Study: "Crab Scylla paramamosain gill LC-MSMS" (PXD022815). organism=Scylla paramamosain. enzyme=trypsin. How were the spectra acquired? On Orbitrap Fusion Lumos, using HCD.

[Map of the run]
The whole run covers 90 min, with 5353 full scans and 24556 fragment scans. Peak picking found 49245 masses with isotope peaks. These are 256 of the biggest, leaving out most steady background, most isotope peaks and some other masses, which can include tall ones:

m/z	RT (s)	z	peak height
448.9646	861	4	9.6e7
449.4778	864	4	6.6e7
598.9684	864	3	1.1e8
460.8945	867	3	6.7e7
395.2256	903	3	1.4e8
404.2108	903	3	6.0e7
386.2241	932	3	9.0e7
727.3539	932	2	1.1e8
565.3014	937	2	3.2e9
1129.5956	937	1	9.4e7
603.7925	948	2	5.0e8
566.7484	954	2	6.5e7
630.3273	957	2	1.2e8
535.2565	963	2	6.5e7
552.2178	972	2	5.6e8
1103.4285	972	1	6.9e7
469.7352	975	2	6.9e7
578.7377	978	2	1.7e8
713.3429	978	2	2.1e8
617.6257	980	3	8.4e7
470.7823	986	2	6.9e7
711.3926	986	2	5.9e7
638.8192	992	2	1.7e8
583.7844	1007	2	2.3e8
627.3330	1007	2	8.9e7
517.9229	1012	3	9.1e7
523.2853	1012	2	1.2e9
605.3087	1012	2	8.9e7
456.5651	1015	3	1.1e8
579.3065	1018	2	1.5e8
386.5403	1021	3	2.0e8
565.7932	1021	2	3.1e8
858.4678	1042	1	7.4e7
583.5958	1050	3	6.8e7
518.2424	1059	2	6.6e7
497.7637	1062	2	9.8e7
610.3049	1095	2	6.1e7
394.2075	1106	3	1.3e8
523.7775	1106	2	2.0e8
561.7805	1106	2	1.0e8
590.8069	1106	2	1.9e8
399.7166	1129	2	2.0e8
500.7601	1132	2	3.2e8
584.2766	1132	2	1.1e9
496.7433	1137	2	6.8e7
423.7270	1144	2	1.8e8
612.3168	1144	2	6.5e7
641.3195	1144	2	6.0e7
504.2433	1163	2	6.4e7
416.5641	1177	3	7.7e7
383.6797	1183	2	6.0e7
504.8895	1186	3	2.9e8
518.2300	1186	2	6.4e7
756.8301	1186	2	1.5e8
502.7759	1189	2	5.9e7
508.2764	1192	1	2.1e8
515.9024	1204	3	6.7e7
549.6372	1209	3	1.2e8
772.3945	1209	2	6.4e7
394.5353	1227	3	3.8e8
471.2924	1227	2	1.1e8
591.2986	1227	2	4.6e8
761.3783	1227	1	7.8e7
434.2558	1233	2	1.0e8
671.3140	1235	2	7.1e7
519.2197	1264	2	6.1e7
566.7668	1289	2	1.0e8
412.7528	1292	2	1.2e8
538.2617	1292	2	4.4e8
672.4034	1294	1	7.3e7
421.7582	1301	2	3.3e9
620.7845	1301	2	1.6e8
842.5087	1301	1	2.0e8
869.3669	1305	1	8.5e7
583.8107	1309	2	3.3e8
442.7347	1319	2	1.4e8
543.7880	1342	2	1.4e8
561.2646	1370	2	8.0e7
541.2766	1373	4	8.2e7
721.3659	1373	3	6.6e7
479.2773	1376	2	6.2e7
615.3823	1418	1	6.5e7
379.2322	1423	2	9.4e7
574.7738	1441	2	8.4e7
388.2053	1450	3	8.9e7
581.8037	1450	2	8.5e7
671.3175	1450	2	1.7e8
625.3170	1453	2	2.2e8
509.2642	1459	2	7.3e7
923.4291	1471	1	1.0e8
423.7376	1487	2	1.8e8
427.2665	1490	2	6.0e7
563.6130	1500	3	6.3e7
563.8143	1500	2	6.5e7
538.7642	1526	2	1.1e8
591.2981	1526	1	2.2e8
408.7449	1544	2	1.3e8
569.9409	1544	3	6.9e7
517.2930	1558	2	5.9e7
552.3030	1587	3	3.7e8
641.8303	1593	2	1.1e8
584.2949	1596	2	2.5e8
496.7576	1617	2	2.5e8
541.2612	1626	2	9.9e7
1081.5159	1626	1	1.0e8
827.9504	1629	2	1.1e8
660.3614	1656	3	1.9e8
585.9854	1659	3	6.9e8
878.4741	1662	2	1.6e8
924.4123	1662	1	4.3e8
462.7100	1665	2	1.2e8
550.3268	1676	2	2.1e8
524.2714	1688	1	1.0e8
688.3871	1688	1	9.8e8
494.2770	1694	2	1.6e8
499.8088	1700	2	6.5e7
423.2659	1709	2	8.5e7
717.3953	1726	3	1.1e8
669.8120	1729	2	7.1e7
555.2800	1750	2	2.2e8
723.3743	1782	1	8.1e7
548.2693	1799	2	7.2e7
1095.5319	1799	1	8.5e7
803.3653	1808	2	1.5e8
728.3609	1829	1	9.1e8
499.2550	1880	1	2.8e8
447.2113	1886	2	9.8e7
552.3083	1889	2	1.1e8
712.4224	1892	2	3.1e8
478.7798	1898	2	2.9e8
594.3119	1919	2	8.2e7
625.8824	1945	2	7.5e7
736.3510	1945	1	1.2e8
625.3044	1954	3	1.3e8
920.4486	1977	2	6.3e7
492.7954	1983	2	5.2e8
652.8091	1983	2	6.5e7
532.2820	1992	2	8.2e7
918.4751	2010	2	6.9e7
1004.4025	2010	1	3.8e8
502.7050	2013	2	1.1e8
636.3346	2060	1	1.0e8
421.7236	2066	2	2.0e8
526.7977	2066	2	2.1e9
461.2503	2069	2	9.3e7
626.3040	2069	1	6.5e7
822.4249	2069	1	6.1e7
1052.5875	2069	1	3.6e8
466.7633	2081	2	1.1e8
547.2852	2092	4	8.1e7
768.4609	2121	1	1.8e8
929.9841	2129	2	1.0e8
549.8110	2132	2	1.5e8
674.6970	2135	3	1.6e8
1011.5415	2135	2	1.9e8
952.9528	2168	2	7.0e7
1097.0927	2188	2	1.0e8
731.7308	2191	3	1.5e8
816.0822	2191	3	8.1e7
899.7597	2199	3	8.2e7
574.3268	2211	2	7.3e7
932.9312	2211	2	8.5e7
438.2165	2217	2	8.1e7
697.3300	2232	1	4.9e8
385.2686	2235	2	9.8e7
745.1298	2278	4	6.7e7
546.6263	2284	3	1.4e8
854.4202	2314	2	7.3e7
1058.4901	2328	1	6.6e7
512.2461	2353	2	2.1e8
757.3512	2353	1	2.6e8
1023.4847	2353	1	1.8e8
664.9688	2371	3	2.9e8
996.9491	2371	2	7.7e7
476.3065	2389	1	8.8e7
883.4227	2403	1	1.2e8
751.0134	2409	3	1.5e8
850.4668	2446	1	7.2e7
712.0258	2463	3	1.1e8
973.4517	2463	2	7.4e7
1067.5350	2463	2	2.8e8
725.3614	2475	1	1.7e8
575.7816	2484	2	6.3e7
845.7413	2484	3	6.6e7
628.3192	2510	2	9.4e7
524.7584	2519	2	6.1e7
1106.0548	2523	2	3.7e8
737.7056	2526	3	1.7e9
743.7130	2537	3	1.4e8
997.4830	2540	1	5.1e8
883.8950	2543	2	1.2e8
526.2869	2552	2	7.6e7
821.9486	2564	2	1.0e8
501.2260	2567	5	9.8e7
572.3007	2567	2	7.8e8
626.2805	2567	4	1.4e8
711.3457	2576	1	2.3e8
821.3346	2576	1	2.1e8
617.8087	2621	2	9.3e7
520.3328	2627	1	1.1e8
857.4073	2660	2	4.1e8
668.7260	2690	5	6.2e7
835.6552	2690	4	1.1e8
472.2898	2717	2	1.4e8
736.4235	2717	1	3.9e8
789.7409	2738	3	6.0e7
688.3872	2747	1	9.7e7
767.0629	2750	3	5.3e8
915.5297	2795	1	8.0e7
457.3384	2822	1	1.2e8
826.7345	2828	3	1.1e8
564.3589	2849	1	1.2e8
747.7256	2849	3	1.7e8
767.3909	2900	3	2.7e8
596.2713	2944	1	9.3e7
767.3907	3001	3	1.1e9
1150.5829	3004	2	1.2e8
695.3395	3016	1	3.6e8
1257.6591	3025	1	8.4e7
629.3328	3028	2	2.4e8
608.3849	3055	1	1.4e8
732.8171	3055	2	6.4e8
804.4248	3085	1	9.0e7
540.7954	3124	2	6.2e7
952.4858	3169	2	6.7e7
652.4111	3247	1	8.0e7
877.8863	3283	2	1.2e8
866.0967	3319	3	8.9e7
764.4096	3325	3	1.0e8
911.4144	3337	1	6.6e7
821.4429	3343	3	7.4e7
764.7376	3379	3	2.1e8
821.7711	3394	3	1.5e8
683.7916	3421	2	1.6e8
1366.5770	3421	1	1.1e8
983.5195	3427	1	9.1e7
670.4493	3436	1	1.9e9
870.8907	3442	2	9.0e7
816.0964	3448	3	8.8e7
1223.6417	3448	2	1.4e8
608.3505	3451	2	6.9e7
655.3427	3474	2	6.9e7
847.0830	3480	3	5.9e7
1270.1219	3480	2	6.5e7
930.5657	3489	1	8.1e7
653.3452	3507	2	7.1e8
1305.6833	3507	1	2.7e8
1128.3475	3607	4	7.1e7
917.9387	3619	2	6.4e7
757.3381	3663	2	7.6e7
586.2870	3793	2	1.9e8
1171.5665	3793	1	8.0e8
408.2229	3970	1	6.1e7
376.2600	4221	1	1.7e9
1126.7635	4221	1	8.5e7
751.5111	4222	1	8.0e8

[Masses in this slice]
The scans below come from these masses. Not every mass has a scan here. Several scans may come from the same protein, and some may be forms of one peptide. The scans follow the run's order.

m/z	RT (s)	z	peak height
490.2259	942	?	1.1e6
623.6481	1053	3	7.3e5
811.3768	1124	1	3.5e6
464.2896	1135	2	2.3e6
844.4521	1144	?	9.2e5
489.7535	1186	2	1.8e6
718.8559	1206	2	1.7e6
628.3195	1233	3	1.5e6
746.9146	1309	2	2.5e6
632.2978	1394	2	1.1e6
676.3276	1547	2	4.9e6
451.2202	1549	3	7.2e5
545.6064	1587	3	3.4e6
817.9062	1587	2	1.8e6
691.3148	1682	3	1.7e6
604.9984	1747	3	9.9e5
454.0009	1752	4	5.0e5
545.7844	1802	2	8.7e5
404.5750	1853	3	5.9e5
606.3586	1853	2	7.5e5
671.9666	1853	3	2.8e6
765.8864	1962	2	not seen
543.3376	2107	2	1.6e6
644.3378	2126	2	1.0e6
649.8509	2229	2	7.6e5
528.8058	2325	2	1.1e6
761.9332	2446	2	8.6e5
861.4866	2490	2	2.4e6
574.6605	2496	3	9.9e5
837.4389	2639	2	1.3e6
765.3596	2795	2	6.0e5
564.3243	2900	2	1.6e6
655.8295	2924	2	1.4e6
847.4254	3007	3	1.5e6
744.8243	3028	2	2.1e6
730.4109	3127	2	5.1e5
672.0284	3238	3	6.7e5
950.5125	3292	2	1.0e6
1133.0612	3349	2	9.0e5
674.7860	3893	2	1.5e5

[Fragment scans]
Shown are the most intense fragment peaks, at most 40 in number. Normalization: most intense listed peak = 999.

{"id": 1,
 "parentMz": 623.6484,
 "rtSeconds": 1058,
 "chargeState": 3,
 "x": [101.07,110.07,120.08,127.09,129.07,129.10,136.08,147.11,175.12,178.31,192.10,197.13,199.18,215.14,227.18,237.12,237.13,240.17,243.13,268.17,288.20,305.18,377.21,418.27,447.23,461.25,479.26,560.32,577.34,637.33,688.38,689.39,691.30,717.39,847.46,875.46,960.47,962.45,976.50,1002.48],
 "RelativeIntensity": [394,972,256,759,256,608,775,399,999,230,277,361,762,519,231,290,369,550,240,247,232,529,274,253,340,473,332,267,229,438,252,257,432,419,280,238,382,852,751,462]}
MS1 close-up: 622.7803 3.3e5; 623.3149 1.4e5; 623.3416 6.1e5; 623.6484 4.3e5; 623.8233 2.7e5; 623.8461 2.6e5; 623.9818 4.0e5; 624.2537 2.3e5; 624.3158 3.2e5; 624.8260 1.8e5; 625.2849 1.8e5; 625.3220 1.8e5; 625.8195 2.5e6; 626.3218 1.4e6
Identified fragments:
y1: 147.11
y3: 305.18
y4: 418.27
y7: 717.39
b2: 243.13
b4: 479.26
y1-H2O: 129.10
b4-H2O: 461.25
b5-H2O: 560.32
b6-H2O: 688.38
a2: 215.14
Q immonium: 101.07
H immonium: 110.07
ID: EIVHVQTGQC[Carbamidomethyl]GNQIGTK
Conf.: 90%
Lower-ranked matches: none in contention
Source protein: a variant or close relative of Tubulin beta chain (O3P69_007050, A0AAW0V141)

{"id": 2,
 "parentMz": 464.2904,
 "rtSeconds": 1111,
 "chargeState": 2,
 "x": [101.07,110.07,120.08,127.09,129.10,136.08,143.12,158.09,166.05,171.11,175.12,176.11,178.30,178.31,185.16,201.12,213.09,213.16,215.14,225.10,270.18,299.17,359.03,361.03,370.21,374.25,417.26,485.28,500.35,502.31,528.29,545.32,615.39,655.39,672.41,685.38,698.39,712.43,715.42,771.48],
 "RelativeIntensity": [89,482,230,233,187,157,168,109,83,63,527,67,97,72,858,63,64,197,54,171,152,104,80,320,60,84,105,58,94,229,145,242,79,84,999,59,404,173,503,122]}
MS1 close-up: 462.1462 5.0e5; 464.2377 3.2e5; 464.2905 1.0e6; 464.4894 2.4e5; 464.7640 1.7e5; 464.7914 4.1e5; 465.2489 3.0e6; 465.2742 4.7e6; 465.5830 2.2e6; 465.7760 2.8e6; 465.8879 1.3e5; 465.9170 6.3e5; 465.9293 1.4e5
Identified fragments:
y1: 175.12
y3: 417.26
y4: 545.32
y6: 715.42
b2: 213.16
b3: 270.18
y1-NH3: 158.09
y4-NH3: 528.29
y6-NH3: 698.39
a2: 185.16
internal-GI-CO: 143.12
internal-GI: 171.11
internal-GIQ: 299.17
internal-GIQA: 370.21
Q immonium: 101.07
ID: LVGIQAK[Carbamyl]R
Conf.: 65%
Lower-ranked matches: [Carbamyl]-LVGIQAKR, probability 20%
Source protein: Heat shock 70 kDa protein cognate 5 (O3P69_010626, A0AAW0TEX0)

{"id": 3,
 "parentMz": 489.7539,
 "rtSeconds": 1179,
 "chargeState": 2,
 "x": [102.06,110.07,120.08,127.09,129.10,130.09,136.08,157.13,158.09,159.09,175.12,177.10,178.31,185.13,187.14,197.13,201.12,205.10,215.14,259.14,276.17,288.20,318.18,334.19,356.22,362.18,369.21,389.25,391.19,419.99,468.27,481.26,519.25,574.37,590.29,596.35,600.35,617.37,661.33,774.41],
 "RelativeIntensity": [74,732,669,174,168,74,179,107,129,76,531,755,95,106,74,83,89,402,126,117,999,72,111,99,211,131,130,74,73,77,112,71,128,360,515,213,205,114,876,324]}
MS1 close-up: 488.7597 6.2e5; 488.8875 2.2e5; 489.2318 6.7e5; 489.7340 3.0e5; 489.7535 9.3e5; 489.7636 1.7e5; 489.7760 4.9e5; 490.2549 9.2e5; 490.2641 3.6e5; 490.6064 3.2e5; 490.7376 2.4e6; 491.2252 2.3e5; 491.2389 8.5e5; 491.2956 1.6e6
Identified fragments:
y1: 175.12
y2: 276.17
y3: 391.19
y4: 519.25
y5: 590.29
y6: 661.33
y7: 774.41
b2: 205.10
b3: 318.18
y1-NH3: 158.09
y2-NH3: 259.14
a2: 177.10
internal-LA-CO: 157.13
internal-LA: 185.13
F immonium: 120.08
ID: GFLAAQDTR
Conf.: 99%
Lower-ranked matches: none in contention
Source protein: Uncharacterized protein (O3P69_018738, A0AAW0SSP1)

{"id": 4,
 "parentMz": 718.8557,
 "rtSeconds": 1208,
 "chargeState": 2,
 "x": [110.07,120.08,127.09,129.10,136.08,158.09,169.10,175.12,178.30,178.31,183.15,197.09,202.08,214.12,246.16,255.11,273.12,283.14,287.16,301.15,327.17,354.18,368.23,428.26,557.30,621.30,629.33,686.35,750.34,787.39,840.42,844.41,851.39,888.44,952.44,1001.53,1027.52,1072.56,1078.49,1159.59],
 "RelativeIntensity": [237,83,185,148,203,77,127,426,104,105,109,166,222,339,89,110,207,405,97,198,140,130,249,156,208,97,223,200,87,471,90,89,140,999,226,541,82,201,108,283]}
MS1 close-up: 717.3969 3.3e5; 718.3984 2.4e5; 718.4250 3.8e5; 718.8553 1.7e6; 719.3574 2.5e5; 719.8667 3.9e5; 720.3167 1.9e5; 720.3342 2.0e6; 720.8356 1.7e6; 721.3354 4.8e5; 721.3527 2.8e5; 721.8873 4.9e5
Identified fragments:
y1: 175.12
y2: 246.16
y5: 621.30
y6: 750.34
y7: 851.39
y8: 952.44
b2: 214.12
b3: 301.15
y1-NH3: 158.09
y4-CH4SO: 428.26
y5-CH4SO: 557.30
y6-CH4SO: 686.35
y7-CH4SO: 787.39
y8-CH4SO: 888.44
y9-CH4SO: 1001.53
y10-CH4SO: 1072.56
y11-CH4SO: 1159.59
b2-NH3: 197.09
b3-H2O: 283.14
b4-H2O: 354.18
internal-NSA-H2O: 255.11
internal-NSA: 273.12
ID: VNSALTTEEVM[Oxidation]AR
Conf.: 99%
Lower-ranked matches: none in contention
Source protein: Ornithine aminotransferase (O3P69_018722, A0AAW0SUL5)

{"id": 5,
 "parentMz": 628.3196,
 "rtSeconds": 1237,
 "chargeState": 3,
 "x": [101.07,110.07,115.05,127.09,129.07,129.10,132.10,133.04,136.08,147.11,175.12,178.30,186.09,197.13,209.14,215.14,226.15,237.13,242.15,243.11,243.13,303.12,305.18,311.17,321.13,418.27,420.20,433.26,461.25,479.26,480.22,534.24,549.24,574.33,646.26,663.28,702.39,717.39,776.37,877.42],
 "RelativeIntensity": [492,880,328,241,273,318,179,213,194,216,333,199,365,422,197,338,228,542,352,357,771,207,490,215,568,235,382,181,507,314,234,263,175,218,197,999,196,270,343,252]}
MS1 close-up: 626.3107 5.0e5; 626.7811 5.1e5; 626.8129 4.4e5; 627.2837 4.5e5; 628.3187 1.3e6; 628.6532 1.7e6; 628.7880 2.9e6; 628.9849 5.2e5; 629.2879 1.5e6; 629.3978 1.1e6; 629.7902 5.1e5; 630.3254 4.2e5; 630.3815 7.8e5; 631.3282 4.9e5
Identified fragments:
y1: 147.11
y3: 305.18
y4: 418.27
y7: 717.39
y8: 877.42
b2: 243.13
b4: 479.26
y1-H2O: 129.10
b4-H2O: 461.25
b5-H2O: 574.33
b6-H2O: 702.39
a2: 215.14
Q immonium: 101.07
H immonium: 110.07
C(cam) immonium: 133.04
ID: EIVHIQTGQC[Carbamidomethyl]GNQIGTK
Conf.: 90%
Lower-ranked matches: none in contention
Source protein: Tubulin beta chain (O3P69_007050, A0AAW0V141)

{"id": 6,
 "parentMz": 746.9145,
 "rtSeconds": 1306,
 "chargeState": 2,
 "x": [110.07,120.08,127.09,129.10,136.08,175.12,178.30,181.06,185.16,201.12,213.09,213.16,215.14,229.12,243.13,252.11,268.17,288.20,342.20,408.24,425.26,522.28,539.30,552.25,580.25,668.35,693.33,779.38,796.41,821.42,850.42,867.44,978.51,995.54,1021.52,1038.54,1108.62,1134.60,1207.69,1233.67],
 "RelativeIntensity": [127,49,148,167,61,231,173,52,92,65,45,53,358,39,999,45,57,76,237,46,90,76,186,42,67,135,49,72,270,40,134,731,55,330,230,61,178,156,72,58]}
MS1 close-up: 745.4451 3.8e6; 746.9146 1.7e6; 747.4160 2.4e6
Identified fragments:
y1: 175.12
y2: 288.20
y3: 425.26
y4: 539.30
y5: 668.35
y6: 796.41
y7: 867.44
y8: 1038.54
b2: 243.13
b3: 342.20
y3-NH3: 408.24
y4-NH3: 522.28
y6-NH3: 779.38
y7-NH3: 850.42
y8-NH3: 1021.52
y9-NH3: 1134.60
y10-NH3: 1233.67
a2: 215.14
internal-VL-CO: 185.16
internal-EV-CO: 201.12
internal-VL: 213.16
internal-EV: 229.12
internal-NH: 252.11
H immonium: 110.07
ID: LEVLK[Carbamyl]AQENHIR
Conf.: 85%
Lower-ranked matches: none in contention
Source protein: Uncharacterized protein (O3P69_015884, A0AAW0T7W8)

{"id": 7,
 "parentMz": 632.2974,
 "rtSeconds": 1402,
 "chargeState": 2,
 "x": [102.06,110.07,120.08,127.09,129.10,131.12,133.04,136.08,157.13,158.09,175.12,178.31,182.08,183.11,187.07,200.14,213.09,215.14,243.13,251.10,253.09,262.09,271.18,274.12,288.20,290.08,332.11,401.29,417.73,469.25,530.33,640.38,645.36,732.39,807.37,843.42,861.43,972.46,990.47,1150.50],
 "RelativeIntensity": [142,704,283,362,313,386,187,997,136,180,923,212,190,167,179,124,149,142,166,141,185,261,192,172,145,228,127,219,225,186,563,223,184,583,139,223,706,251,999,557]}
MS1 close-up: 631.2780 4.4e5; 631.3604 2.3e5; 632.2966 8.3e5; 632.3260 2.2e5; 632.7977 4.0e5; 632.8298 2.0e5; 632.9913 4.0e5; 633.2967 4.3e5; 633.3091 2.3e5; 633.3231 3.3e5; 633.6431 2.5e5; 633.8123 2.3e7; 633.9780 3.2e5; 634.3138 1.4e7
Identified fragments:
y1: 175.12
y2: 288.20
y3: 401.29
y4: 530.33
y5: 645.36
y6: 732.39
y7: 861.43
y8: 990.47
y9: 1150.50
b2: 274.12
y1-NH3: 158.09
y2-NH3: 271.18
y7-H2O: 843.42
y8-H2O: 972.46
internal-EL-CO: 215.14
internal-EL: 243.13
internal-C[Carbamidomethyl]E-CO: 262.09
internal-C[Carbamidomethyl]E: 290.08
internal-ESD: 332.11
E immonium: 102.06
C(cam) immonium: 133.04
ID: IC[Carbamidomethyl]EESDELIR
Conf.: 99%
Lower-ranked matches: none in contention
Source protein: C-type lectin (SpCTL, A0A181C4W2)

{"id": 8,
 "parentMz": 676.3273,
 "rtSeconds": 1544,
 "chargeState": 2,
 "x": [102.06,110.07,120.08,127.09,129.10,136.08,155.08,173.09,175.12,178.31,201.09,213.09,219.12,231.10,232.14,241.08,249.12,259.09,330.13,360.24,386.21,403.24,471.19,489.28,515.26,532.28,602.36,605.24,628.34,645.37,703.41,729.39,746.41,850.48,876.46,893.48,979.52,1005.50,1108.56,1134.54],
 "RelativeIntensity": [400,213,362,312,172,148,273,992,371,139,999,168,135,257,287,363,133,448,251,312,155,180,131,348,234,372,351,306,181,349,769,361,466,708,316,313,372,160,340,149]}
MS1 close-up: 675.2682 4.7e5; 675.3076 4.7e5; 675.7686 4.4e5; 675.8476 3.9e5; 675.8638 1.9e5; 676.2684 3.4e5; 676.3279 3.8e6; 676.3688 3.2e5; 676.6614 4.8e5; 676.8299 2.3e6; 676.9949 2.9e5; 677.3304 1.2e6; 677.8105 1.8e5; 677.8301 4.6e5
Identified fragments:
y1: 175.12
y2: 232.14
y3: 403.24
y4: 532.28
y5: 645.37
y6: 746.41
y7: 893.48
b2: 201.09
b3: 330.13
y3-NH3: 386.21
y4-NH3: 515.26
y5-NH3: 628.34
y6-NH3: 729.39
y7-NH3: 876.46
y8-NH3: 1005.50
y9-NH3: 1134.54
a2: 173.09
internal-EE-CO: 231.10
internal-EE-H2O: 241.08
internal-FT: 249.12
internal-EE: 259.09
E immonium: 102.06
F immonium: 120.08
ID: AEEEFTIEK[Carbamyl]GR
Conf.: 90%
Lower-ranked matches: none in contention
Source protein: Uncharacterized protein (O3P69_015884, A0AAW0T7W8)

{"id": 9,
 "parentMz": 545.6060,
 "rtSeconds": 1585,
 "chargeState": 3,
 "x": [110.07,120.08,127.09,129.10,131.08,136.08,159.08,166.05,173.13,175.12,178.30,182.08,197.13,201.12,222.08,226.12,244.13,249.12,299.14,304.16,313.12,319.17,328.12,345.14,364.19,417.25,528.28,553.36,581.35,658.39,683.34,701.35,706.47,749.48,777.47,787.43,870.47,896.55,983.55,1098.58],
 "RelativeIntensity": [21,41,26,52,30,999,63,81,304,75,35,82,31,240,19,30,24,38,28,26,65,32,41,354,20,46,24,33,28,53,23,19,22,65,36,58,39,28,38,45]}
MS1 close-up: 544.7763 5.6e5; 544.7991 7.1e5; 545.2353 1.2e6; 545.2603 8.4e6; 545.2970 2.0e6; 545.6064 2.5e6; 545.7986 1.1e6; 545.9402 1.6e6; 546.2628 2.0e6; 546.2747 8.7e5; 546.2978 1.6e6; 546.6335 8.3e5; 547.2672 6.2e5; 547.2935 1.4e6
Identified fragments:
y1: 175.12
y2: 304.16
y3: 417.25
y5: 658.39
y6: 787.43
b2: 159.08
b4: 345.14
b7: 701.35
y4-NH3: 528.28
y7-CH4SO: 870.47
y8-CH4SO: 983.55
y9-CH4SO: 1098.58
b7-H2O: 683.34
a2: 131.08
ID: TGADKDLM[Oxidation]ELQLER
Conf.: 99%
Lower-ranked matches: none in contention
Source protein: Tubulin beta chain (O3P69_007050, A0AAW0V141)

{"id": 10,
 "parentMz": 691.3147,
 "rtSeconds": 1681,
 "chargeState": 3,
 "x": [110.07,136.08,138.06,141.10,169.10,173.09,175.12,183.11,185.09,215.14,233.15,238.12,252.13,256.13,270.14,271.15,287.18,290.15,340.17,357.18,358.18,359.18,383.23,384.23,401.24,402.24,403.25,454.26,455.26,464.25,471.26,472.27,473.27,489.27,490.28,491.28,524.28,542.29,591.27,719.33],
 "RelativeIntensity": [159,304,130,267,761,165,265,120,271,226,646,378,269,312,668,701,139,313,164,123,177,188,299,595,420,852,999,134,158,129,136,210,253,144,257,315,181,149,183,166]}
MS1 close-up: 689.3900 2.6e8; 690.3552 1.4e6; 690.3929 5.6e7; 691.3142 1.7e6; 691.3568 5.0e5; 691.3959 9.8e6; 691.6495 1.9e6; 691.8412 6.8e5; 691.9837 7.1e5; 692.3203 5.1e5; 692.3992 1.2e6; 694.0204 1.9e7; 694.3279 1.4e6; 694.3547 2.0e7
Identified fragments:
y1: 175.12
y2: 290.15
y5: 591.27
y6: 719.33
H immonium: 110.07
Y immonium: 136.08
ID: EDGLHPGDQQYLQSVDDR
Conf.: 60%
Lower-ranked matches: none in contention
Source protein: Succinate dehydrogenase [ubiquinone] iron-sulfur subunit, mitochondrial (O3P69_009280, A0AAW0TAL2), if the peptide is right

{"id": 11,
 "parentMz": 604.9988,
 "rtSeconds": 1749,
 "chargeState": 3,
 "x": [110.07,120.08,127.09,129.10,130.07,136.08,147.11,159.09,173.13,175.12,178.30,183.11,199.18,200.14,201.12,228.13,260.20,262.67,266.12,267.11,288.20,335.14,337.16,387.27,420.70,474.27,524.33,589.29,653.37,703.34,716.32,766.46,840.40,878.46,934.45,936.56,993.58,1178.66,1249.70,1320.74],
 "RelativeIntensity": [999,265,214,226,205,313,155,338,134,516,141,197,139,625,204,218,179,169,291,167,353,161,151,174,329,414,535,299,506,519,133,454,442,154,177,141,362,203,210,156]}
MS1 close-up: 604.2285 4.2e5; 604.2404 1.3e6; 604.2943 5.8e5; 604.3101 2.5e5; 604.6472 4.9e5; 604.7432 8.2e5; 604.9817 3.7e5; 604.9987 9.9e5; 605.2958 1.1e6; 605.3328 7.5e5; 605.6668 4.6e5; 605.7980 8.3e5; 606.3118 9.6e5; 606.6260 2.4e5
Identified fragments:
y1: 175.12
y3: 387.27
y4: 524.33
y4++: 262.67
y5: 653.37
y6: 766.46
y8: 936.56
y9: 993.58
y11: 1178.66
y12: 1249.70
y13: 1320.74
b2: 228.13
b11: 934.45
a2: 200.14
internal-AGH: 266.12
internal-EH: 267.11
internal-AGHA: 337.16
H immonium: 110.07
ID: NLAGHAAGQGGLLEHLVR
Conf.: 99%
Lower-ranked matches: none in contention
Source protein: Aldose 1-epimerase (O3P69_010438, A0AAW0TVN7)

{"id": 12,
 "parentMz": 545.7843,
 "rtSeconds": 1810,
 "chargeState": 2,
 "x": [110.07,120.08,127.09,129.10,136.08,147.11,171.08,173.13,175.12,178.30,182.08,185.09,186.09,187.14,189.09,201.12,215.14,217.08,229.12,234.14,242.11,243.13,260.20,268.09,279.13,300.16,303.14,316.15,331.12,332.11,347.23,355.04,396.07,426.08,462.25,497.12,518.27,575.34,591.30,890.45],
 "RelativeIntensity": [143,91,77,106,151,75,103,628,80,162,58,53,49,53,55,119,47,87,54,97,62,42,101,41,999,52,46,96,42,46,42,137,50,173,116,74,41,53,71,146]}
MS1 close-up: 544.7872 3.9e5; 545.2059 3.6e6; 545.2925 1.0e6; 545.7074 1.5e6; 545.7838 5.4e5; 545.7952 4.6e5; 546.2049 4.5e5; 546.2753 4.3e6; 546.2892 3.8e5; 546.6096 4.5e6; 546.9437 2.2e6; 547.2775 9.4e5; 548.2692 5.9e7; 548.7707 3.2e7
Identified fragments:
y1: 147.11
y2: 260.20
y4: 462.25
y5: 591.30
y8: 890.45
b2: 201.12
b3: 316.15
y1-H2O: 129.10
a2: 173.13
internal-IDA: 300.16
internal-ESD: 332.11
ID: SIDAIESDLK
Conf.: 99%
Lower-ranked matches: none in contention
Source protein: Tetraspanin (O3P69_008222, A0AAW0T166)

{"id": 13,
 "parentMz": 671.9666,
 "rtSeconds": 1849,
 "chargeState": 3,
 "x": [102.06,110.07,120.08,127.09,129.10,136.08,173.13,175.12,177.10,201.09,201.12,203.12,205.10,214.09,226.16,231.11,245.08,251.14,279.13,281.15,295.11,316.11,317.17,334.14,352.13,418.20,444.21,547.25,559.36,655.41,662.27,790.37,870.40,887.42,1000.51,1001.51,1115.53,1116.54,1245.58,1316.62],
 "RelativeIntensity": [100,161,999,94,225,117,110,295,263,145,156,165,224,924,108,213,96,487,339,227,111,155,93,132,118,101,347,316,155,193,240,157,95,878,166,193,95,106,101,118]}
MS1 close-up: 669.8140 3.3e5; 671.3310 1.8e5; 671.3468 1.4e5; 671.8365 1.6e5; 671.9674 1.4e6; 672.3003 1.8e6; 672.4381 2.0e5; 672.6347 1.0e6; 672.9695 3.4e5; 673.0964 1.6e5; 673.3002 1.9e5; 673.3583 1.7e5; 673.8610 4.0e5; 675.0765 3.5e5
Identified fragments:
y1: 175.12
y3: 418.20
y4: 547.25
y5: 662.27
y6: 790.37
y7: 887.42
y7++: 444.21
y8: 1000.51
y9: 1115.53
b2: 295.11
b3: 352.13
y7-NH3: 870.40
b2-CH4SO: 231.11
internal-GF-CO: 177.10
internal-EA: 201.09
internal-GF: 205.10
internal-PK: 226.16
internal-ED: 245.08
internal-AED: 316.11
internal-GFE: 334.14
E immonium: 102.06
F immonium: 120.08
y8 isotope: 1001.51
y9 isotope: 1116.54
ID: FM[Oxidation]GFEAAEDIPKDENER
Conf.: 99%
Lower-ranked matches: none in contention
Source protein: Lactoylglutathione lyase (O3P69_017550, A0AAW0TXH7)

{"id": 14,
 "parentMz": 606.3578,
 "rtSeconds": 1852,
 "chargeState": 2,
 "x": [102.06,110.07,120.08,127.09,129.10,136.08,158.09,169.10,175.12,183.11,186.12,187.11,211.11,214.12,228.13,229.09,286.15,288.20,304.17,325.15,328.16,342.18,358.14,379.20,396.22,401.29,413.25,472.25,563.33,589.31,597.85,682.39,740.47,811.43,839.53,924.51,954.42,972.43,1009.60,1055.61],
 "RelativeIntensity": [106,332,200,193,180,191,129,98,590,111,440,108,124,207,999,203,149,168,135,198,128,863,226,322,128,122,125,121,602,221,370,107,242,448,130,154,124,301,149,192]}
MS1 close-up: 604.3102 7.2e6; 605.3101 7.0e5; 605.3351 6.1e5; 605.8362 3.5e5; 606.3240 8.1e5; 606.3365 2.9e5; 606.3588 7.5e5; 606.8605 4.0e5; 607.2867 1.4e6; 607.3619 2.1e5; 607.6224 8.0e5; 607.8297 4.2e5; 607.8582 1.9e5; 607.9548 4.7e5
Identified fragments:
y1: 175.12
y2: 288.20
y3: 401.29
y6: 740.47
y7: 839.53
y9: 1055.61
b4: 472.25
b6: 682.39
b7: 811.43
b8: 924.51
y1-NH3: 158.09
precursor-NH3++: 597.85
E immonium: 102.06
ID: RSEVPLELIR
Conf.: 99%
Lower-ranked matches: none in contention
Source protein: P97 cofactor p47 (O3P69_011460, A0AAW0T7K4)

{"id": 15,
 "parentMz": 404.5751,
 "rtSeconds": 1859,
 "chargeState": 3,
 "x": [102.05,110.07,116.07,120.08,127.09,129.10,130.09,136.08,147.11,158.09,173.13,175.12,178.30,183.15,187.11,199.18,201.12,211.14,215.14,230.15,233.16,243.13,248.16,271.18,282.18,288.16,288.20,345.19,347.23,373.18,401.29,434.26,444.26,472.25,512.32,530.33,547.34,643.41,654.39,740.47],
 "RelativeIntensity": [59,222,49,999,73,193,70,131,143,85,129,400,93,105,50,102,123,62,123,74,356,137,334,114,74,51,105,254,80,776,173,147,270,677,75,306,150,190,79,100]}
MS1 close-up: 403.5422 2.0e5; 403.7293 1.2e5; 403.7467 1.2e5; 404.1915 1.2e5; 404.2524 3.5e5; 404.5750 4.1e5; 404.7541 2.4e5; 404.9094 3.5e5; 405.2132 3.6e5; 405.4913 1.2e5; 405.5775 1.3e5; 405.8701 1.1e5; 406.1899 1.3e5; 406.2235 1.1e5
The same neutral mass as scan 14, at another charge and at about the same time. Shared peaks include scan 14's b4, y1, y2, y3 and y6.
Identified fragments:
y1: 175.12
y2: 288.20
y3: 401.29
y4: 530.33
y5: 643.41
y6: 740.47
b3: 373.18
b4: 472.25
y1-NH3: 158.09
y2-NH3: 271.18
y4-H2O: 512.32
a3: 345.19
a4: 444.26
internal-PL-CO: 183.15
internal-PL: 211.14
internal-LE-CO: 215.14
internal-LE: 243.13
E immonium: 102.05
ID: RSEVPLELIR
Conf.: 99%
Lower-ranked matches: none in contention
Source protein: P97 cofactor p47 (O3P69_011460, A0AAW0T7K4)

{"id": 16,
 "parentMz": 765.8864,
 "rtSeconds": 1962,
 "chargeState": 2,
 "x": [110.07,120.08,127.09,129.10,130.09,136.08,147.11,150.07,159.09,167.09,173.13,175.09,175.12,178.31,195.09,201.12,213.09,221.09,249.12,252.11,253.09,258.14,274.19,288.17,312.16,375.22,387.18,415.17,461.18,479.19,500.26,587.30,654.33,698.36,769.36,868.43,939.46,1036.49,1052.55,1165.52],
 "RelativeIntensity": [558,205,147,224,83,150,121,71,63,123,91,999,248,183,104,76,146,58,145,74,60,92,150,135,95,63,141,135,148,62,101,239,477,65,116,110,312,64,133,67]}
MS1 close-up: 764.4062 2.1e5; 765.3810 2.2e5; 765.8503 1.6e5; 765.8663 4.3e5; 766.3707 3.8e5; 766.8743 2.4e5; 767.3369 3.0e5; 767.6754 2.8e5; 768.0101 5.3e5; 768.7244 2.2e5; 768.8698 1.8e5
Identified fragments:
y1: 147.11
y3: 375.22
y5: 587.30
b2: 221.09
b4: 415.17
b7: 698.36
y1-H2O: 129.10
y1-NH3: 130.09
y2-H2O: 258.14
a4: 387.18
internal-VPD: 312.16
H immonium: 110.07
Y immonium: 136.08
ID: GYGHIGIM[Oxidation]VPDVEK
Conf.: 90%
Lower-ranked matches: none in contention
Source protein: Lactoylglutathione lyase (O3P69_017550, A0AAW0TXH7)

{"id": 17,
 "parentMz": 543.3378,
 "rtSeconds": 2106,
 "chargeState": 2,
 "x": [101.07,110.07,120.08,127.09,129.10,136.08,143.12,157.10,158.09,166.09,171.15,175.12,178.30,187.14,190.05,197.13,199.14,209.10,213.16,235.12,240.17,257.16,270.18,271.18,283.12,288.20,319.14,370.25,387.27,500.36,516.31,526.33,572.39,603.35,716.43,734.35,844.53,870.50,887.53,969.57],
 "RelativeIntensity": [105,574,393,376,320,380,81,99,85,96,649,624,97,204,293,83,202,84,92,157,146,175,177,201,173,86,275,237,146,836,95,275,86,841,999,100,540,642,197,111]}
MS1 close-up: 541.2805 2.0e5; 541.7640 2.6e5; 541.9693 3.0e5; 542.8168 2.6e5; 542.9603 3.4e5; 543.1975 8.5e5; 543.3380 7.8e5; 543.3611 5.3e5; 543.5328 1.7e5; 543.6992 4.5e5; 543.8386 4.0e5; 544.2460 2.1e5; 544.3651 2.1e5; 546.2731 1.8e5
Identified fragments:
y1: 175.12
y2: 288.20
y3: 387.27
y4: 516.31
y5: 603.35
y6: 716.43
y7: 887.53
b2: 199.14
b3: 370.25
y1-NH3: 158.09
y2-NH3: 271.18
y7-NH3: 870.50
y8-NH3: 969.57
a2: 171.15
internal-VI: 213.16
ID: VVK[Carbamyl]LSEVIR
Conf.: 90%
Lower-ranked matches: none in contention
Source protein: Adenosylhomocysteinase (O3P69_002437, A0AAW0UNQ7)

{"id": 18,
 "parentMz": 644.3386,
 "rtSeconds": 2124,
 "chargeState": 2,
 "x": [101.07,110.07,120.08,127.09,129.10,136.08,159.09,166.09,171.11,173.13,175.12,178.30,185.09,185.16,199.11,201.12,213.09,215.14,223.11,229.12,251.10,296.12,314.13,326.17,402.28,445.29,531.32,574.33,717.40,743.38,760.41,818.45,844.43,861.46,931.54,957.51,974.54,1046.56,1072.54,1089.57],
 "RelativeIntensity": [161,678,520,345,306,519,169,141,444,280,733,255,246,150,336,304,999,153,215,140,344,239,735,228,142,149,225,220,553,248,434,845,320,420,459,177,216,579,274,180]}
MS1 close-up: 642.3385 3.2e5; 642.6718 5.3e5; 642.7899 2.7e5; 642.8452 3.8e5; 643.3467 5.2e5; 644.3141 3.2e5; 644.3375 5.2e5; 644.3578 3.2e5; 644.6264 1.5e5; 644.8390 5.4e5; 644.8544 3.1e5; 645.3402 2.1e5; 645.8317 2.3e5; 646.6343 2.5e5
Identified fragments:
y1: 175.12
y3: 445.29
y4: 574.33
y5: 760.41
y6: 861.46
y7: 974.54
y8: 1089.57
b2: 199.11
b3: 314.13
y5-NH3: 743.38
y6-NH3: 844.43
y7-NH3: 957.51
y8-NH3: 1072.54
b3-H2O: 296.12
a2: 171.11
internal-PDL: 326.17
W immonium: 159.09
ID: TPDLTWEK[Carbamyl]VR
Conf.: 85%
Lower-ranked matches: none in contention
Source protein: Adenosylhomocysteinase (O3P69_002437, A0AAW0UNQ7)

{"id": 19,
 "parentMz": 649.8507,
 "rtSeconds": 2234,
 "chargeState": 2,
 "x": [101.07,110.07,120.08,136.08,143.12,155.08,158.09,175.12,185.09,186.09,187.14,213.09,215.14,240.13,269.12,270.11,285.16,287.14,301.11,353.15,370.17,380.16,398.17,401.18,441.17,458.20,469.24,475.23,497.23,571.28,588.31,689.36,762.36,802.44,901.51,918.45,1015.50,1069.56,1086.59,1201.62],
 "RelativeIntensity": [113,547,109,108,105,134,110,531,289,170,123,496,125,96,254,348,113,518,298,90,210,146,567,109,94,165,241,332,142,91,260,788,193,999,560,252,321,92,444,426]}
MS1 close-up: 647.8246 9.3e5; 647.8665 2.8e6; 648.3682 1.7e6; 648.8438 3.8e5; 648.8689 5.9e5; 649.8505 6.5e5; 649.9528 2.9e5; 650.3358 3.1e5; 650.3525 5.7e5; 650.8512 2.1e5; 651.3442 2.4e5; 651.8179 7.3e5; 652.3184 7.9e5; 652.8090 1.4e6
Identified fragments:
y1: 175.12
y6: 762.36
y8: 918.45
y9: 1015.50
y1-NH3: 158.09
a2: 143.12
ID: GLLPGVTEEEVR
Conf.: 80%
Lower-ranked matches: none in contention
Source protein: Lipocalin/cytosolic fatty-acid binding domain-containing protein (O3P69_005042, A0AAW0UB58), if the peptide is right

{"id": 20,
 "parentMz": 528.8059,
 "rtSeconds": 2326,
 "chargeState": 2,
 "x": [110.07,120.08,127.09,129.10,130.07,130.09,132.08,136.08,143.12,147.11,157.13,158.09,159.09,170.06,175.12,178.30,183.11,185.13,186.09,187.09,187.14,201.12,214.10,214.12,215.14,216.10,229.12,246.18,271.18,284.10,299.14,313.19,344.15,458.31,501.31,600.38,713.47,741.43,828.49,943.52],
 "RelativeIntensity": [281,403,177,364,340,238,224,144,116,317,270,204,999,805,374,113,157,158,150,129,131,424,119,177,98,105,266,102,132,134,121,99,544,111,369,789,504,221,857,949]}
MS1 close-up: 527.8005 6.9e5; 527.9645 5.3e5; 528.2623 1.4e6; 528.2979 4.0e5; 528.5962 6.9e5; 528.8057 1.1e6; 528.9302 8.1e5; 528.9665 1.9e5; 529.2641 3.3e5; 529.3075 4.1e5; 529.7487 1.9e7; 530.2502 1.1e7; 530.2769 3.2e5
Identified fragments:
y1: 175.12
y4: 501.31
y5: 600.38
y6: 713.47
y7: 828.49
y8: 943.52
b2: 229.12
b3: 344.15
y1-NH3: 158.09
y2-NH3: 271.18
a2: 201.12
internal-VN: 214.12
internal-VNV: 313.19
ID: IDDIVNVIR
Conf.: 99%
Lower-ranked matches: none in contention
Source protein: T-complex protein 1 subunit delta (O3P69_003901, A0AAW0UE47)

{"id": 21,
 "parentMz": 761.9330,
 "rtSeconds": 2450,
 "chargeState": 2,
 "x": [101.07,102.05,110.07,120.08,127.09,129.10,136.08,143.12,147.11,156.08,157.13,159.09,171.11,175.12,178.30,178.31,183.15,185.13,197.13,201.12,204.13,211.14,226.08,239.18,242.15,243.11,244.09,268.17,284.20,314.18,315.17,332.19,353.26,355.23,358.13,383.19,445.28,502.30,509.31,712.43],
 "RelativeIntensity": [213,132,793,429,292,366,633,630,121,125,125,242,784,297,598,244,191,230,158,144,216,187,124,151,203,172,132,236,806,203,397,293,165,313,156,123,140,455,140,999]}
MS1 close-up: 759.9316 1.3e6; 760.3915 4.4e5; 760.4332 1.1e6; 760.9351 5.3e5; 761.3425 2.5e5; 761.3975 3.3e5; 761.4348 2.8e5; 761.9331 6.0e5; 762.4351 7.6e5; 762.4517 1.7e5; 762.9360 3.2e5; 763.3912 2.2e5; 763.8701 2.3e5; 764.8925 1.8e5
Identified fragments:
y1: 147.11
y2: 204.13
y3: 332.19
y4: 445.28
y5: 502.30
y7: 712.43
b2: 171.11
b3: 284.20
b4: 355.23
y1-H2O: 129.10
y3-H2O: 314.18
y3-NH3: 315.17
a2: 143.12
internal-IA-CO: 157.13
internal-PL-CO: 183.15
internal-IA: 185.13
internal-PL: 211.14
internal-LQ: 242.15
internal-NQ: 243.11
internal-QD: 244.09
internal-PLG: 268.17
internal-NQD: 358.13
internal-DPLG: 383.19
internal-PLGLQ: 509.31
Q immonium: 101.07
ID: AVIAVNQDPLGLQGK
Conf.: 99%
Lower-ranked matches: none in contention
Source protein: Alpha-galactosidase (O3P69_012540, A0AAW0SID6)

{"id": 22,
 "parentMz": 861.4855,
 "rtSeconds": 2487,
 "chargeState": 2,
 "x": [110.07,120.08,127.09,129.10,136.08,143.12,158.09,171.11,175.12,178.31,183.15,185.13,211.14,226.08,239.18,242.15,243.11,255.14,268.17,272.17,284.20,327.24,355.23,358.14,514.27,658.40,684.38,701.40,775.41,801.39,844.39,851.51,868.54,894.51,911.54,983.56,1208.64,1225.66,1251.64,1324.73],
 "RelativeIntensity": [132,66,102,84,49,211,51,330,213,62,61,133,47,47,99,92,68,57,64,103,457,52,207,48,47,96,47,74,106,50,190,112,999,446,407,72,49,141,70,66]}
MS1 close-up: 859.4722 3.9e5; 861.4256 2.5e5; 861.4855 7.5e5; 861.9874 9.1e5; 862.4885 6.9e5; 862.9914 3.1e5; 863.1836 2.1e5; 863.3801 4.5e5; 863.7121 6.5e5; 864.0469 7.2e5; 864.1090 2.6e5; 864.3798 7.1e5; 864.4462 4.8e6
Identified fragments: no assignments
ID: unassigned

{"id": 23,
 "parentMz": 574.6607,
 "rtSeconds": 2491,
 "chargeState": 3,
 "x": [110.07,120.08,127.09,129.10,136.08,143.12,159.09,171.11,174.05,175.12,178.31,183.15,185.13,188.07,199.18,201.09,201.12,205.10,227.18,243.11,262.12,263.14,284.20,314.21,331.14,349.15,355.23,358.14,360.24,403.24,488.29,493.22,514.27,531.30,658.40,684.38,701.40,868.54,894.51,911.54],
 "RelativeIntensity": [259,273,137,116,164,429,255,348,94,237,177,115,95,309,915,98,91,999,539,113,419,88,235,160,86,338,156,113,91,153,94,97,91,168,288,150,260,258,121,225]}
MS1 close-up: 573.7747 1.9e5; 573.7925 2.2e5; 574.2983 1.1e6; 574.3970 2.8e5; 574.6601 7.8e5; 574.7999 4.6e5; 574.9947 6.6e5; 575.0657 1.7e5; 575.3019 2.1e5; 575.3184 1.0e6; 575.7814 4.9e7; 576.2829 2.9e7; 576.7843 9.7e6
Against scan 21, this peptide measures about 199.11 Da heavier. Shared peaks include that scan's b2, b3 and b4. Shifted by that mass: scan 21's y2 to 403.24 (y3 here), y3 to 531.30 (y4 here), y5 to 701.40 (y6 here), y7 to 911.54 (y8 here).
Identified fragments:
y1: 175.12
y3: 403.24
y4: 531.30
y6: 701.40
y8: 911.54
y12++: 684.38
b2: 171.11
b3: 284.20
b4: 355.23
y4-NH3: 514.27
y8-NH3: 894.51
a2: 143.12
internal-NQD: 358.14
ID: AVIAVNQDPLGLQGK[Carbamyl]R
Conf.: 85%
Lower-ranked matches: none in contention
Source protein: Alpha-galactosidase (O3P69_012540, A0AAW0SID6)

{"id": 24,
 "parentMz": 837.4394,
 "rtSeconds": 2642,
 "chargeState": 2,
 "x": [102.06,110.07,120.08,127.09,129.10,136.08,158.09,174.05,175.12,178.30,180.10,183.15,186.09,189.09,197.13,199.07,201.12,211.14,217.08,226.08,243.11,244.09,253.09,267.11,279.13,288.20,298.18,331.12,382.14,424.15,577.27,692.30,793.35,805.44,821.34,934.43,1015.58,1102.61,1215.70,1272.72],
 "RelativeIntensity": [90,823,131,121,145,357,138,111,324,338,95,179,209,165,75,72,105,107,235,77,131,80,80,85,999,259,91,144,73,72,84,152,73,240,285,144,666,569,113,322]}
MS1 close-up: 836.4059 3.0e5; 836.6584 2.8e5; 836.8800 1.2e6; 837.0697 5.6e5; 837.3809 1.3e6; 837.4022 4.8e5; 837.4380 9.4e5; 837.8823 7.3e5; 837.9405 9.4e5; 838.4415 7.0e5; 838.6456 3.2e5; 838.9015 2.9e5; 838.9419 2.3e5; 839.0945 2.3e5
Identified fragments:
y1: 175.12
y2: 288.20
y7: 805.44
y9: 1015.58
y10: 1102.61
y11: 1215.70
y12: 1272.72
b2: 217.08
b3: 331.12
y1-NH3: 158.09
b2-H2O: 199.07
a2: 189.09
internal-NAG: 243.11
internal-LSP: 298.18
E immonium: 102.06
ID: SENAGLSPISTVTELR
Conf.: 99%
Lower-ranked matches: none in contention
Source protein: T-complex protein 1 subunit delta (O3P69_003901, A0AAW0UE47)

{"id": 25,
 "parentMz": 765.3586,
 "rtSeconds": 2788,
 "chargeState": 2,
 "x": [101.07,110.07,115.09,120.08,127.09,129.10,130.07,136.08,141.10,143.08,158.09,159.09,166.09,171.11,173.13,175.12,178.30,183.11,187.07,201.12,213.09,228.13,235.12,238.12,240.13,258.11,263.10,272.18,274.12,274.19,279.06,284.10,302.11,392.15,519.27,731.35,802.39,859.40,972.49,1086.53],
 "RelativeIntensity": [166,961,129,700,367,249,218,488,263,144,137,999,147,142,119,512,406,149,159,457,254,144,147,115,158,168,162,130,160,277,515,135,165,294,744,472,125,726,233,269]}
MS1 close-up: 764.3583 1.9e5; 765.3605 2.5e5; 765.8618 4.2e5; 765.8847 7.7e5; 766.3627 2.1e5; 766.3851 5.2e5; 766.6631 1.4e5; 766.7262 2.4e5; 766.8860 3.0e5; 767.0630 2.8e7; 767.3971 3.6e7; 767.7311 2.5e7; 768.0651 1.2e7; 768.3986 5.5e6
Identified fragments:
y1: 175.12
y4: 519.27
y6: 731.35
y7: 802.39
y8: 859.40
y9: 972.49
y10: 1086.53
b2: 143.08
b3: 258.11
y1-NH3: 158.09
a2: 115.09
W immonium: 159.09
ID: AADWNLGAPDWTGR
Conf.: 99%
Lower-ranked matches: none in contention
Source protein: NECAP PHear domain-containing protein (O3P69_008759, A0AAW0SNC3)

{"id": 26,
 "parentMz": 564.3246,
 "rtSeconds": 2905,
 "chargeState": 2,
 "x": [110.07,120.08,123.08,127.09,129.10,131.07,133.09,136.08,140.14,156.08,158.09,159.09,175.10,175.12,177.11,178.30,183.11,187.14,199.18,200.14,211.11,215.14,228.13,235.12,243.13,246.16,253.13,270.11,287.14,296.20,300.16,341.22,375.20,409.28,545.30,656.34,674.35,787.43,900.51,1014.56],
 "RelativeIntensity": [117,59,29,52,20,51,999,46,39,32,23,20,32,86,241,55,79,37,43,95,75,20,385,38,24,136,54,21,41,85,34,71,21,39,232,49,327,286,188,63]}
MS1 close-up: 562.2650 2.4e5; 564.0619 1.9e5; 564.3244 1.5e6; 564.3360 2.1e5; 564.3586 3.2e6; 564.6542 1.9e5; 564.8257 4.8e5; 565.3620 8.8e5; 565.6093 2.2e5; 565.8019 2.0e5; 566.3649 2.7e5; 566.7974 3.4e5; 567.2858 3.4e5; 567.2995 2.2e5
Identified fragments:
y1: 175.12
y2: 246.16
y3: 375.20
y5: 545.30
y6: 674.35
y7: 787.43
y8: 900.51
y9: 1014.56
b2: 228.13
b3: 341.22
y1-NH3: 158.09
y6-H2O: 656.34
b2-NH3: 211.11
a2: 200.14
internal-LE-CO: 215.14
internal-LE: 243.13
internal-LEG: 300.16
ID: LNLLEGLEAR
Conf.: 99%
Lower-ranked matches: none in contention
Source protein: Hyaluronidase (O3P69_016102, A0AAW0TBH8)

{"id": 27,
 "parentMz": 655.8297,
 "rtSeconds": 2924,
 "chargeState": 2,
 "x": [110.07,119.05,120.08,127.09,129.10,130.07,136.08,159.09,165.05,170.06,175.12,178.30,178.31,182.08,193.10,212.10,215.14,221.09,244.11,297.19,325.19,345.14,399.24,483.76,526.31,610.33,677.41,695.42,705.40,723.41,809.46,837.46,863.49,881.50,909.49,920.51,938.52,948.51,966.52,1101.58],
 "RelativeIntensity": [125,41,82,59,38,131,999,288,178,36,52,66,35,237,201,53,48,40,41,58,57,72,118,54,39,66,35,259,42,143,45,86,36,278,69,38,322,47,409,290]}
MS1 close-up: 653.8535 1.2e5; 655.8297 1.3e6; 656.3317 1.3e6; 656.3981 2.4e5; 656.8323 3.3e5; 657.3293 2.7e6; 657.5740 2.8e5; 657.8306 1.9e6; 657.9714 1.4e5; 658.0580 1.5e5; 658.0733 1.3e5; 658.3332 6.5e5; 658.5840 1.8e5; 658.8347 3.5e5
Identified fragments:
y1: 182.08
y2: 345.14
b3: 399.24
b6: 610.33
b7: 723.41
b8: 909.49
b9: 966.52
b9++: 483.76
b7-H2O: 705.40
b9-H2O: 948.51
a2: 215.14
a7: 695.42
a8: 881.50
a9: 938.52
internal-GY-CO: 193.10
internal-PGG: 212.10
internal-GY: 221.09
internal-WG: 244.11
internal-PGGL: 325.19
Y immonium: 136.08
W immonium: 159.09
ID: ELRPGGLWGYY
Conf.: 99%
Lower-ranked matches: none in contention
Source protein: Hyaluronidase (O3P69_016102, A0AAW0TBH8)

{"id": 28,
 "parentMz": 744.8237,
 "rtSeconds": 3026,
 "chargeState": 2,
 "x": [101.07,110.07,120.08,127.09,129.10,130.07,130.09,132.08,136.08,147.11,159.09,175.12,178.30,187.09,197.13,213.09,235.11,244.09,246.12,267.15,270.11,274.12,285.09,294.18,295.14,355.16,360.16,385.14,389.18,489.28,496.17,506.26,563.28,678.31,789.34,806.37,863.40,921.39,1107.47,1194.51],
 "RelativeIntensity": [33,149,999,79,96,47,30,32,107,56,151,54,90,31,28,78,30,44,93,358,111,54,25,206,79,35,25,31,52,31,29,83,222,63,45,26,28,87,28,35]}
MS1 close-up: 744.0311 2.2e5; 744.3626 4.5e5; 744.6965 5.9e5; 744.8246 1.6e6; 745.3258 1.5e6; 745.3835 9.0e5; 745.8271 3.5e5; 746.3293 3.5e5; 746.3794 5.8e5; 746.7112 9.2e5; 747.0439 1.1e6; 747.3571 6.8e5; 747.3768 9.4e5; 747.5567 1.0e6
Identified fragments:
y1: 147.11
y2: 294.18
y4: 506.26
y5: 563.28
y6: 678.31
y7: 806.37
y8: 921.39
y9: 1107.47
y10: 1194.51
b2: 295.14
y1-H2O: 129.10
y1-NH3: 130.09
y7-NH3: 789.34
a2: 267.15
internal-PD: 213.09
internal-FS: 235.11
internal-DQ: 244.09
internal-SW-CO: 246.12
internal-DGP: 270.11
internal-SW: 274.12
internal-PDF: 360.16
internal-DGPD: 385.14
Q immonium: 101.07
F immonium: 120.08
W immonium: 159.09
ID: FFSWDQDGPDFK
Conf.: 99%
Lower-ranked matches: none in contention
Source protein: C-type lectin (SpCTL, A0A181C4W2)

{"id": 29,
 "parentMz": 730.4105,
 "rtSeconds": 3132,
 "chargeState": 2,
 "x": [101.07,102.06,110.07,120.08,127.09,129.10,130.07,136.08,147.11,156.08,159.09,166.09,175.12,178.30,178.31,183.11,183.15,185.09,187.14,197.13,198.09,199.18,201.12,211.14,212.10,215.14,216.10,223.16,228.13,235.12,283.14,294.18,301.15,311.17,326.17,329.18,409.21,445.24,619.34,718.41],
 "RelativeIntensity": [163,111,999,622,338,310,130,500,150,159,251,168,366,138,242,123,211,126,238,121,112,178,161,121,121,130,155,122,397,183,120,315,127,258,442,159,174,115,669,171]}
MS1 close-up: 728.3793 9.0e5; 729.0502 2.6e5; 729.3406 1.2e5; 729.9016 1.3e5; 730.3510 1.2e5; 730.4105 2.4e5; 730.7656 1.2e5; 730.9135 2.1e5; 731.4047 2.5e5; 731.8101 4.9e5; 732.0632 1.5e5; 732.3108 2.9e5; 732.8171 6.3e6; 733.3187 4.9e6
Identified fragments:
y1: 147.11
y2: 294.18
y3: 409.21
y5: 619.34
y6: 718.41
b2: 228.13
b3: 329.18
y1-H2O: 129.10
b3-H2O: 311.17
internal-NSV-H2O: 283.14
internal-NSV: 301.15
internal-PLD: 326.17
F immonium: 120.08
ID: INTLNSVVPLDFK
Conf.: 99%
Lower-ranked matches: none in contention
Source protein: Hyaluronidase (O3P69_016102, A0AAW0TBH8)

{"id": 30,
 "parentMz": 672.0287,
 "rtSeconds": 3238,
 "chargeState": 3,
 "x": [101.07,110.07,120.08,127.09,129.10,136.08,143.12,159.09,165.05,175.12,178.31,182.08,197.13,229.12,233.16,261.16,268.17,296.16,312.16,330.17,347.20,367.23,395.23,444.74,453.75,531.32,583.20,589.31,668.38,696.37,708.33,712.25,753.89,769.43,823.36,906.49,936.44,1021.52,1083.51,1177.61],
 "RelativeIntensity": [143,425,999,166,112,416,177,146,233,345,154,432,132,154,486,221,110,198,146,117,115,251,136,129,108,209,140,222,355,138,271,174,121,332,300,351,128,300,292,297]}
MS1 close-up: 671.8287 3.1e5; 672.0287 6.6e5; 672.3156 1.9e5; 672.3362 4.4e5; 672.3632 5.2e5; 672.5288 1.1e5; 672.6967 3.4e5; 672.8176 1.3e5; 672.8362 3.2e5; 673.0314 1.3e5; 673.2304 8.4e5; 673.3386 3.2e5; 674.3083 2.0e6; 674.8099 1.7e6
Identified fragments:
y1: 175.12
y3: 347.20
y5: 531.32
y6: 668.38
y7: 769.43
y8: 906.49
y8++: 453.75
y9: 1021.52
y11: 1177.61
y11++: 589.31
y13++: 696.37
y14++: 753.89
b3: 296.16
b4: 395.23
y8-H2O++: 444.74
a2: 197.13
a3: 268.17
a4: 367.23
internal-LD: 229.12
internal-LDT-H2O: 312.16
internal-LDT: 330.17
Q immonium: 101.07
H immonium: 110.07
ID: [Gln->pyro-Glu]-QLAVLDTLGVDHTHAITAR
Conf.: 99%
Lower-ranked matches: none in contention
Source protein: Lipocalin/cytosolic fatty-acid binding domain-containing protein (O3P69_005042, A0AAW0UB58)

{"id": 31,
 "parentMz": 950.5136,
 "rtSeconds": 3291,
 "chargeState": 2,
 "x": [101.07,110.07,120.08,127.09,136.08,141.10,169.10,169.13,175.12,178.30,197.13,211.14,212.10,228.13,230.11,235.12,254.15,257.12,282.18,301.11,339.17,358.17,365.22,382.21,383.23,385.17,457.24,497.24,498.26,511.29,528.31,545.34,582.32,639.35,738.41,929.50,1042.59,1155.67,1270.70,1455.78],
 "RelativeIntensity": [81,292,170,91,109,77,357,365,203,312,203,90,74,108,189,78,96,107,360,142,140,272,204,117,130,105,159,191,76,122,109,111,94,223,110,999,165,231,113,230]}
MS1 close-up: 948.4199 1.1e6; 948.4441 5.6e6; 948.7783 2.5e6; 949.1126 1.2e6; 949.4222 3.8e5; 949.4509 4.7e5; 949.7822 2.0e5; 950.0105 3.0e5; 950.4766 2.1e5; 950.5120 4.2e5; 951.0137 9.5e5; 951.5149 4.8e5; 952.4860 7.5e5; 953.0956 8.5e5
Identified fragments:
y1: 175.12
y5: 545.34
y9: 929.50
y10: 1042.59
y11: 1155.67
y12: 1270.70
y14: 1455.78
y5-NH3: 528.31
internal-PVG: 254.15
internal-GQD: 301.11
internal-PVGQ: 382.21
internal-PTGE: 385.17
internal-PVGQD: 497.24
internal-PTGEL: 498.26
Q immonium: 101.07
F immonium: 120.08
ID: FTPVGQDLIPTGELASVR
Conf.: 90%
Lower-ranked matches: none in contention
Source protein: Aldose 1-epimerase (O3P69_010438, A0AAW0TVN7)

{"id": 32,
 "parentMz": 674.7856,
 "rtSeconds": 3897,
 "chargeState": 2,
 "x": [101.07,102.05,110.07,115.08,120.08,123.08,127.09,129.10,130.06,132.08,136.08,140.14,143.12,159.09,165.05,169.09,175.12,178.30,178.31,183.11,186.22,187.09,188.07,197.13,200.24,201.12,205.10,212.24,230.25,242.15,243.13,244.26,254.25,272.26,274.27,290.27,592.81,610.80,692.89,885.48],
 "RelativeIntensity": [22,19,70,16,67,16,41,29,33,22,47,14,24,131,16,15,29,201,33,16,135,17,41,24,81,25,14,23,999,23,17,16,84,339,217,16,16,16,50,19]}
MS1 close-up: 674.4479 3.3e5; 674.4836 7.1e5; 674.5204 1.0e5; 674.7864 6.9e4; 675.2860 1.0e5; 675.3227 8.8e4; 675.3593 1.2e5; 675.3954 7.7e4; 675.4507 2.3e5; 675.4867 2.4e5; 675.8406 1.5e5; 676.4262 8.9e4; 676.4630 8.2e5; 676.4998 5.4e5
Identified fragments: no assignments
ID: unknown

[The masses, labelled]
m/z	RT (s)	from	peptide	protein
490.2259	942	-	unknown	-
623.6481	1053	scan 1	EIVHVQTGQC[Carbamidomethyl]GNQIGTK	a variant or close relative of Tubulin beta chain (A0AAW0V141)
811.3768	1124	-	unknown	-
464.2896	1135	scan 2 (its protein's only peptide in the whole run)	LVGIQAK[Carbamyl]R (site uncertain)	Heat shock 70 kDa protein cognate 5 (A0AAW0TEX0) (rests on one peptide)
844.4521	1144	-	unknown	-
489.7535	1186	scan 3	GFLAAQDTR	Uncharacterized protein (A0AAW0SSP1)
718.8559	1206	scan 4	VNSALTTEEVM[Oxidation]AR	Ornithine aminotransferase (A0AAW0SUL5)
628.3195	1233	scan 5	EIVHIQTGQC[Carbamidomethyl]GNQIGTK	Tubulin beta chain (A0AAW0V141)
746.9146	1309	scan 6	LEVLK[Carbamyl]AQENHIR	Uncharacterized protein (A0AAW0T7W8)
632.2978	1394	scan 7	IC[Carbamidomethyl]EESDELIR	SpCTL
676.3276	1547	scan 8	AEEEFTIEK[Carbamyl]GR	Uncharacterized protein (A0AAW0T7W8)
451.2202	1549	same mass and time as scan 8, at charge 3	AEEEFTIEK[Carbamyl]GR	Uncharacterized protein (A0AAW0T7W8)
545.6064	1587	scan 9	TGADKDLM[Oxidation]ELQLER	Tubulin beta chain (A0AAW0V141)
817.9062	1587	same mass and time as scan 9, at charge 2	TGADKDLM[Oxidation]ELQLER	Tubulin beta chain (A0AAW0V141)
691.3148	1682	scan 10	EDGLHPGDQQYLQSVDDR (uncertain)	Succinate dehydrogenase [ubiquinone] iron-sulfur subunit, mitochondrial (A0AAW0TAL2), if the peptide is right
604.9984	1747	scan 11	NLAGHAAGQGGLLEHLVR	Aldose 1-epimerase (A0AAW0TVN7)
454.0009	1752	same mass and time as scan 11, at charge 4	NLAGHAAGQGGLLEHLVR	Aldose 1-epimerase (A0AAW0TVN7)
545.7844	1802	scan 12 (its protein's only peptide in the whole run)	SIDAIESDLK	Tetraspanin (A0AAW0T166) (rests on one peptide)
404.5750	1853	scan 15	RSEVPLELIR	P97 cofactor p47 (A0AAW0T7K4)
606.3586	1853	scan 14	RSEVPLELIR	P97 cofactor p47 (A0AAW0T7K4)
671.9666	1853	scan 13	FM[Oxidation]GFEAAEDIPKDENER	Lactoylglutathione lyase (A0AAW0TXH7)
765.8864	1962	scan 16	GYGHIGIM[Oxidation]VPDVEK	Lactoylglutathione lyase (A0AAW0TXH7)
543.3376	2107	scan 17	VVK[Carbamyl]LSEVIR	Adenosylhomocysteinase (A0AAW0UNQ7)
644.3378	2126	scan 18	TPDLTWEK[Carbamyl]VR	Adenosylhomocysteinase (A0AAW0UNQ7)
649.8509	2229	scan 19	GLLPGVTEEEVR (uncertain)	Lipocalin/cytosolic fatty-acid binding domain-containing protein (A0AAW0UB58), if the peptide is right
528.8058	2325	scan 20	IDDIVNVIR	T-complex protein 1 subunit delta (A0AAW0UE47)
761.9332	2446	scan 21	AVIAVNQDPLGLQGK	Alpha-galactosidase (A0AAW0SID6)
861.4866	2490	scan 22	unknown	-
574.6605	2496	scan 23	AVIAVNQDPLGLQGK[Carbamyl]R	Alpha-galactosidase (A0AAW0SID6)
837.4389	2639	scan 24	SENAGLSPISTVTELR	T-complex protein 1 subunit delta (A0AAW0UE47)
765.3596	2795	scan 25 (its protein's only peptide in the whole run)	AADWNLGAPDWTGR	NECAP PHear domain-containing protein (A0AAW0SNC3) (rests on one peptide)
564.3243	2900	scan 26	LNLLEGLEAR	Hyaluronidase (A0AAW0TBH8)
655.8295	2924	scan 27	ELRPGGLWGYY	Hyaluronidase (A0AAW0TBH8)
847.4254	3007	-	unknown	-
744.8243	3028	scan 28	FFSWDQDGPDFK	SpCTL
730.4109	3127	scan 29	INTLNSVVPLDFK	Hyaluronidase (A0AAW0TBH8)
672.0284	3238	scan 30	[Gln->pyro-Glu]-QLAVLDTLGVDHTHAITAR	Lipocalin/cytosolic fatty-acid binding domain-containing protein (A0AAW0UB58)
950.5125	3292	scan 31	FTPVGQDLIPTGELASVR	Aldose 1-epimerase (A0AAW0TVN7)
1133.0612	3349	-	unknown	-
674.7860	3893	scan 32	unknown	-

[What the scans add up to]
- Scans 1, 5 and 9: 3 peptides of Tubulin beta chain (O3P69_007050, A0AAW0V141) or of its close relatives.
- Scans 6 and 8: 2 peptides of Uncharacterized protein (O3P69_015884, A0AAW0T7W8). These scans cover residues 34-44 and 81-92 of its 227 residues.
- Scans 7 and 28: 2 peptides of C-type lectin (SpCTL, A0A181C4W2). These scans cover residues 47-58 and 213-222 of its 257 residues.
- Scans 11 and 31: 2 peptides of Aldose 1-epimerase (O3P69_010438, A0AAW0TVN7). These scans cover residues 208-225 and 231-248 of its 378 residues.
- Scans 13 and 16: 2 peptides of Lactoylglutathione lyase (O3P69_017550, A0AAW0TXH7). These scans cover residues 68-84 and 121-134 of its 181 residues.
- Scans 17 and 18: 2 peptides of Adenosylhomocysteinase (O3P69_002437, A0AAW0UNQ7). These scans cover residues 345-353 and 399-408 of its 518 residues.
- Scans 20 and 24: 2 peptides of T-complex protein 1 subunit delta (O3P69_003901, A0AAW0UE47). These scans cover residues 460-475 and 526-534 of its 534 residues.
- Scans 21 and 23: 2 peptides of Alpha-galactosidase (O3P69_012540, A0AAW0SID6). These scans cover residues 119-134 of its 262 residues.
- Scans 26, 27 and 29: 3 peptides of Hyaluronidase (O3P69_016102, A0AAW0TBH8). These scans cover residues 196-208, 274-284 and 343-352 of its 478 residues.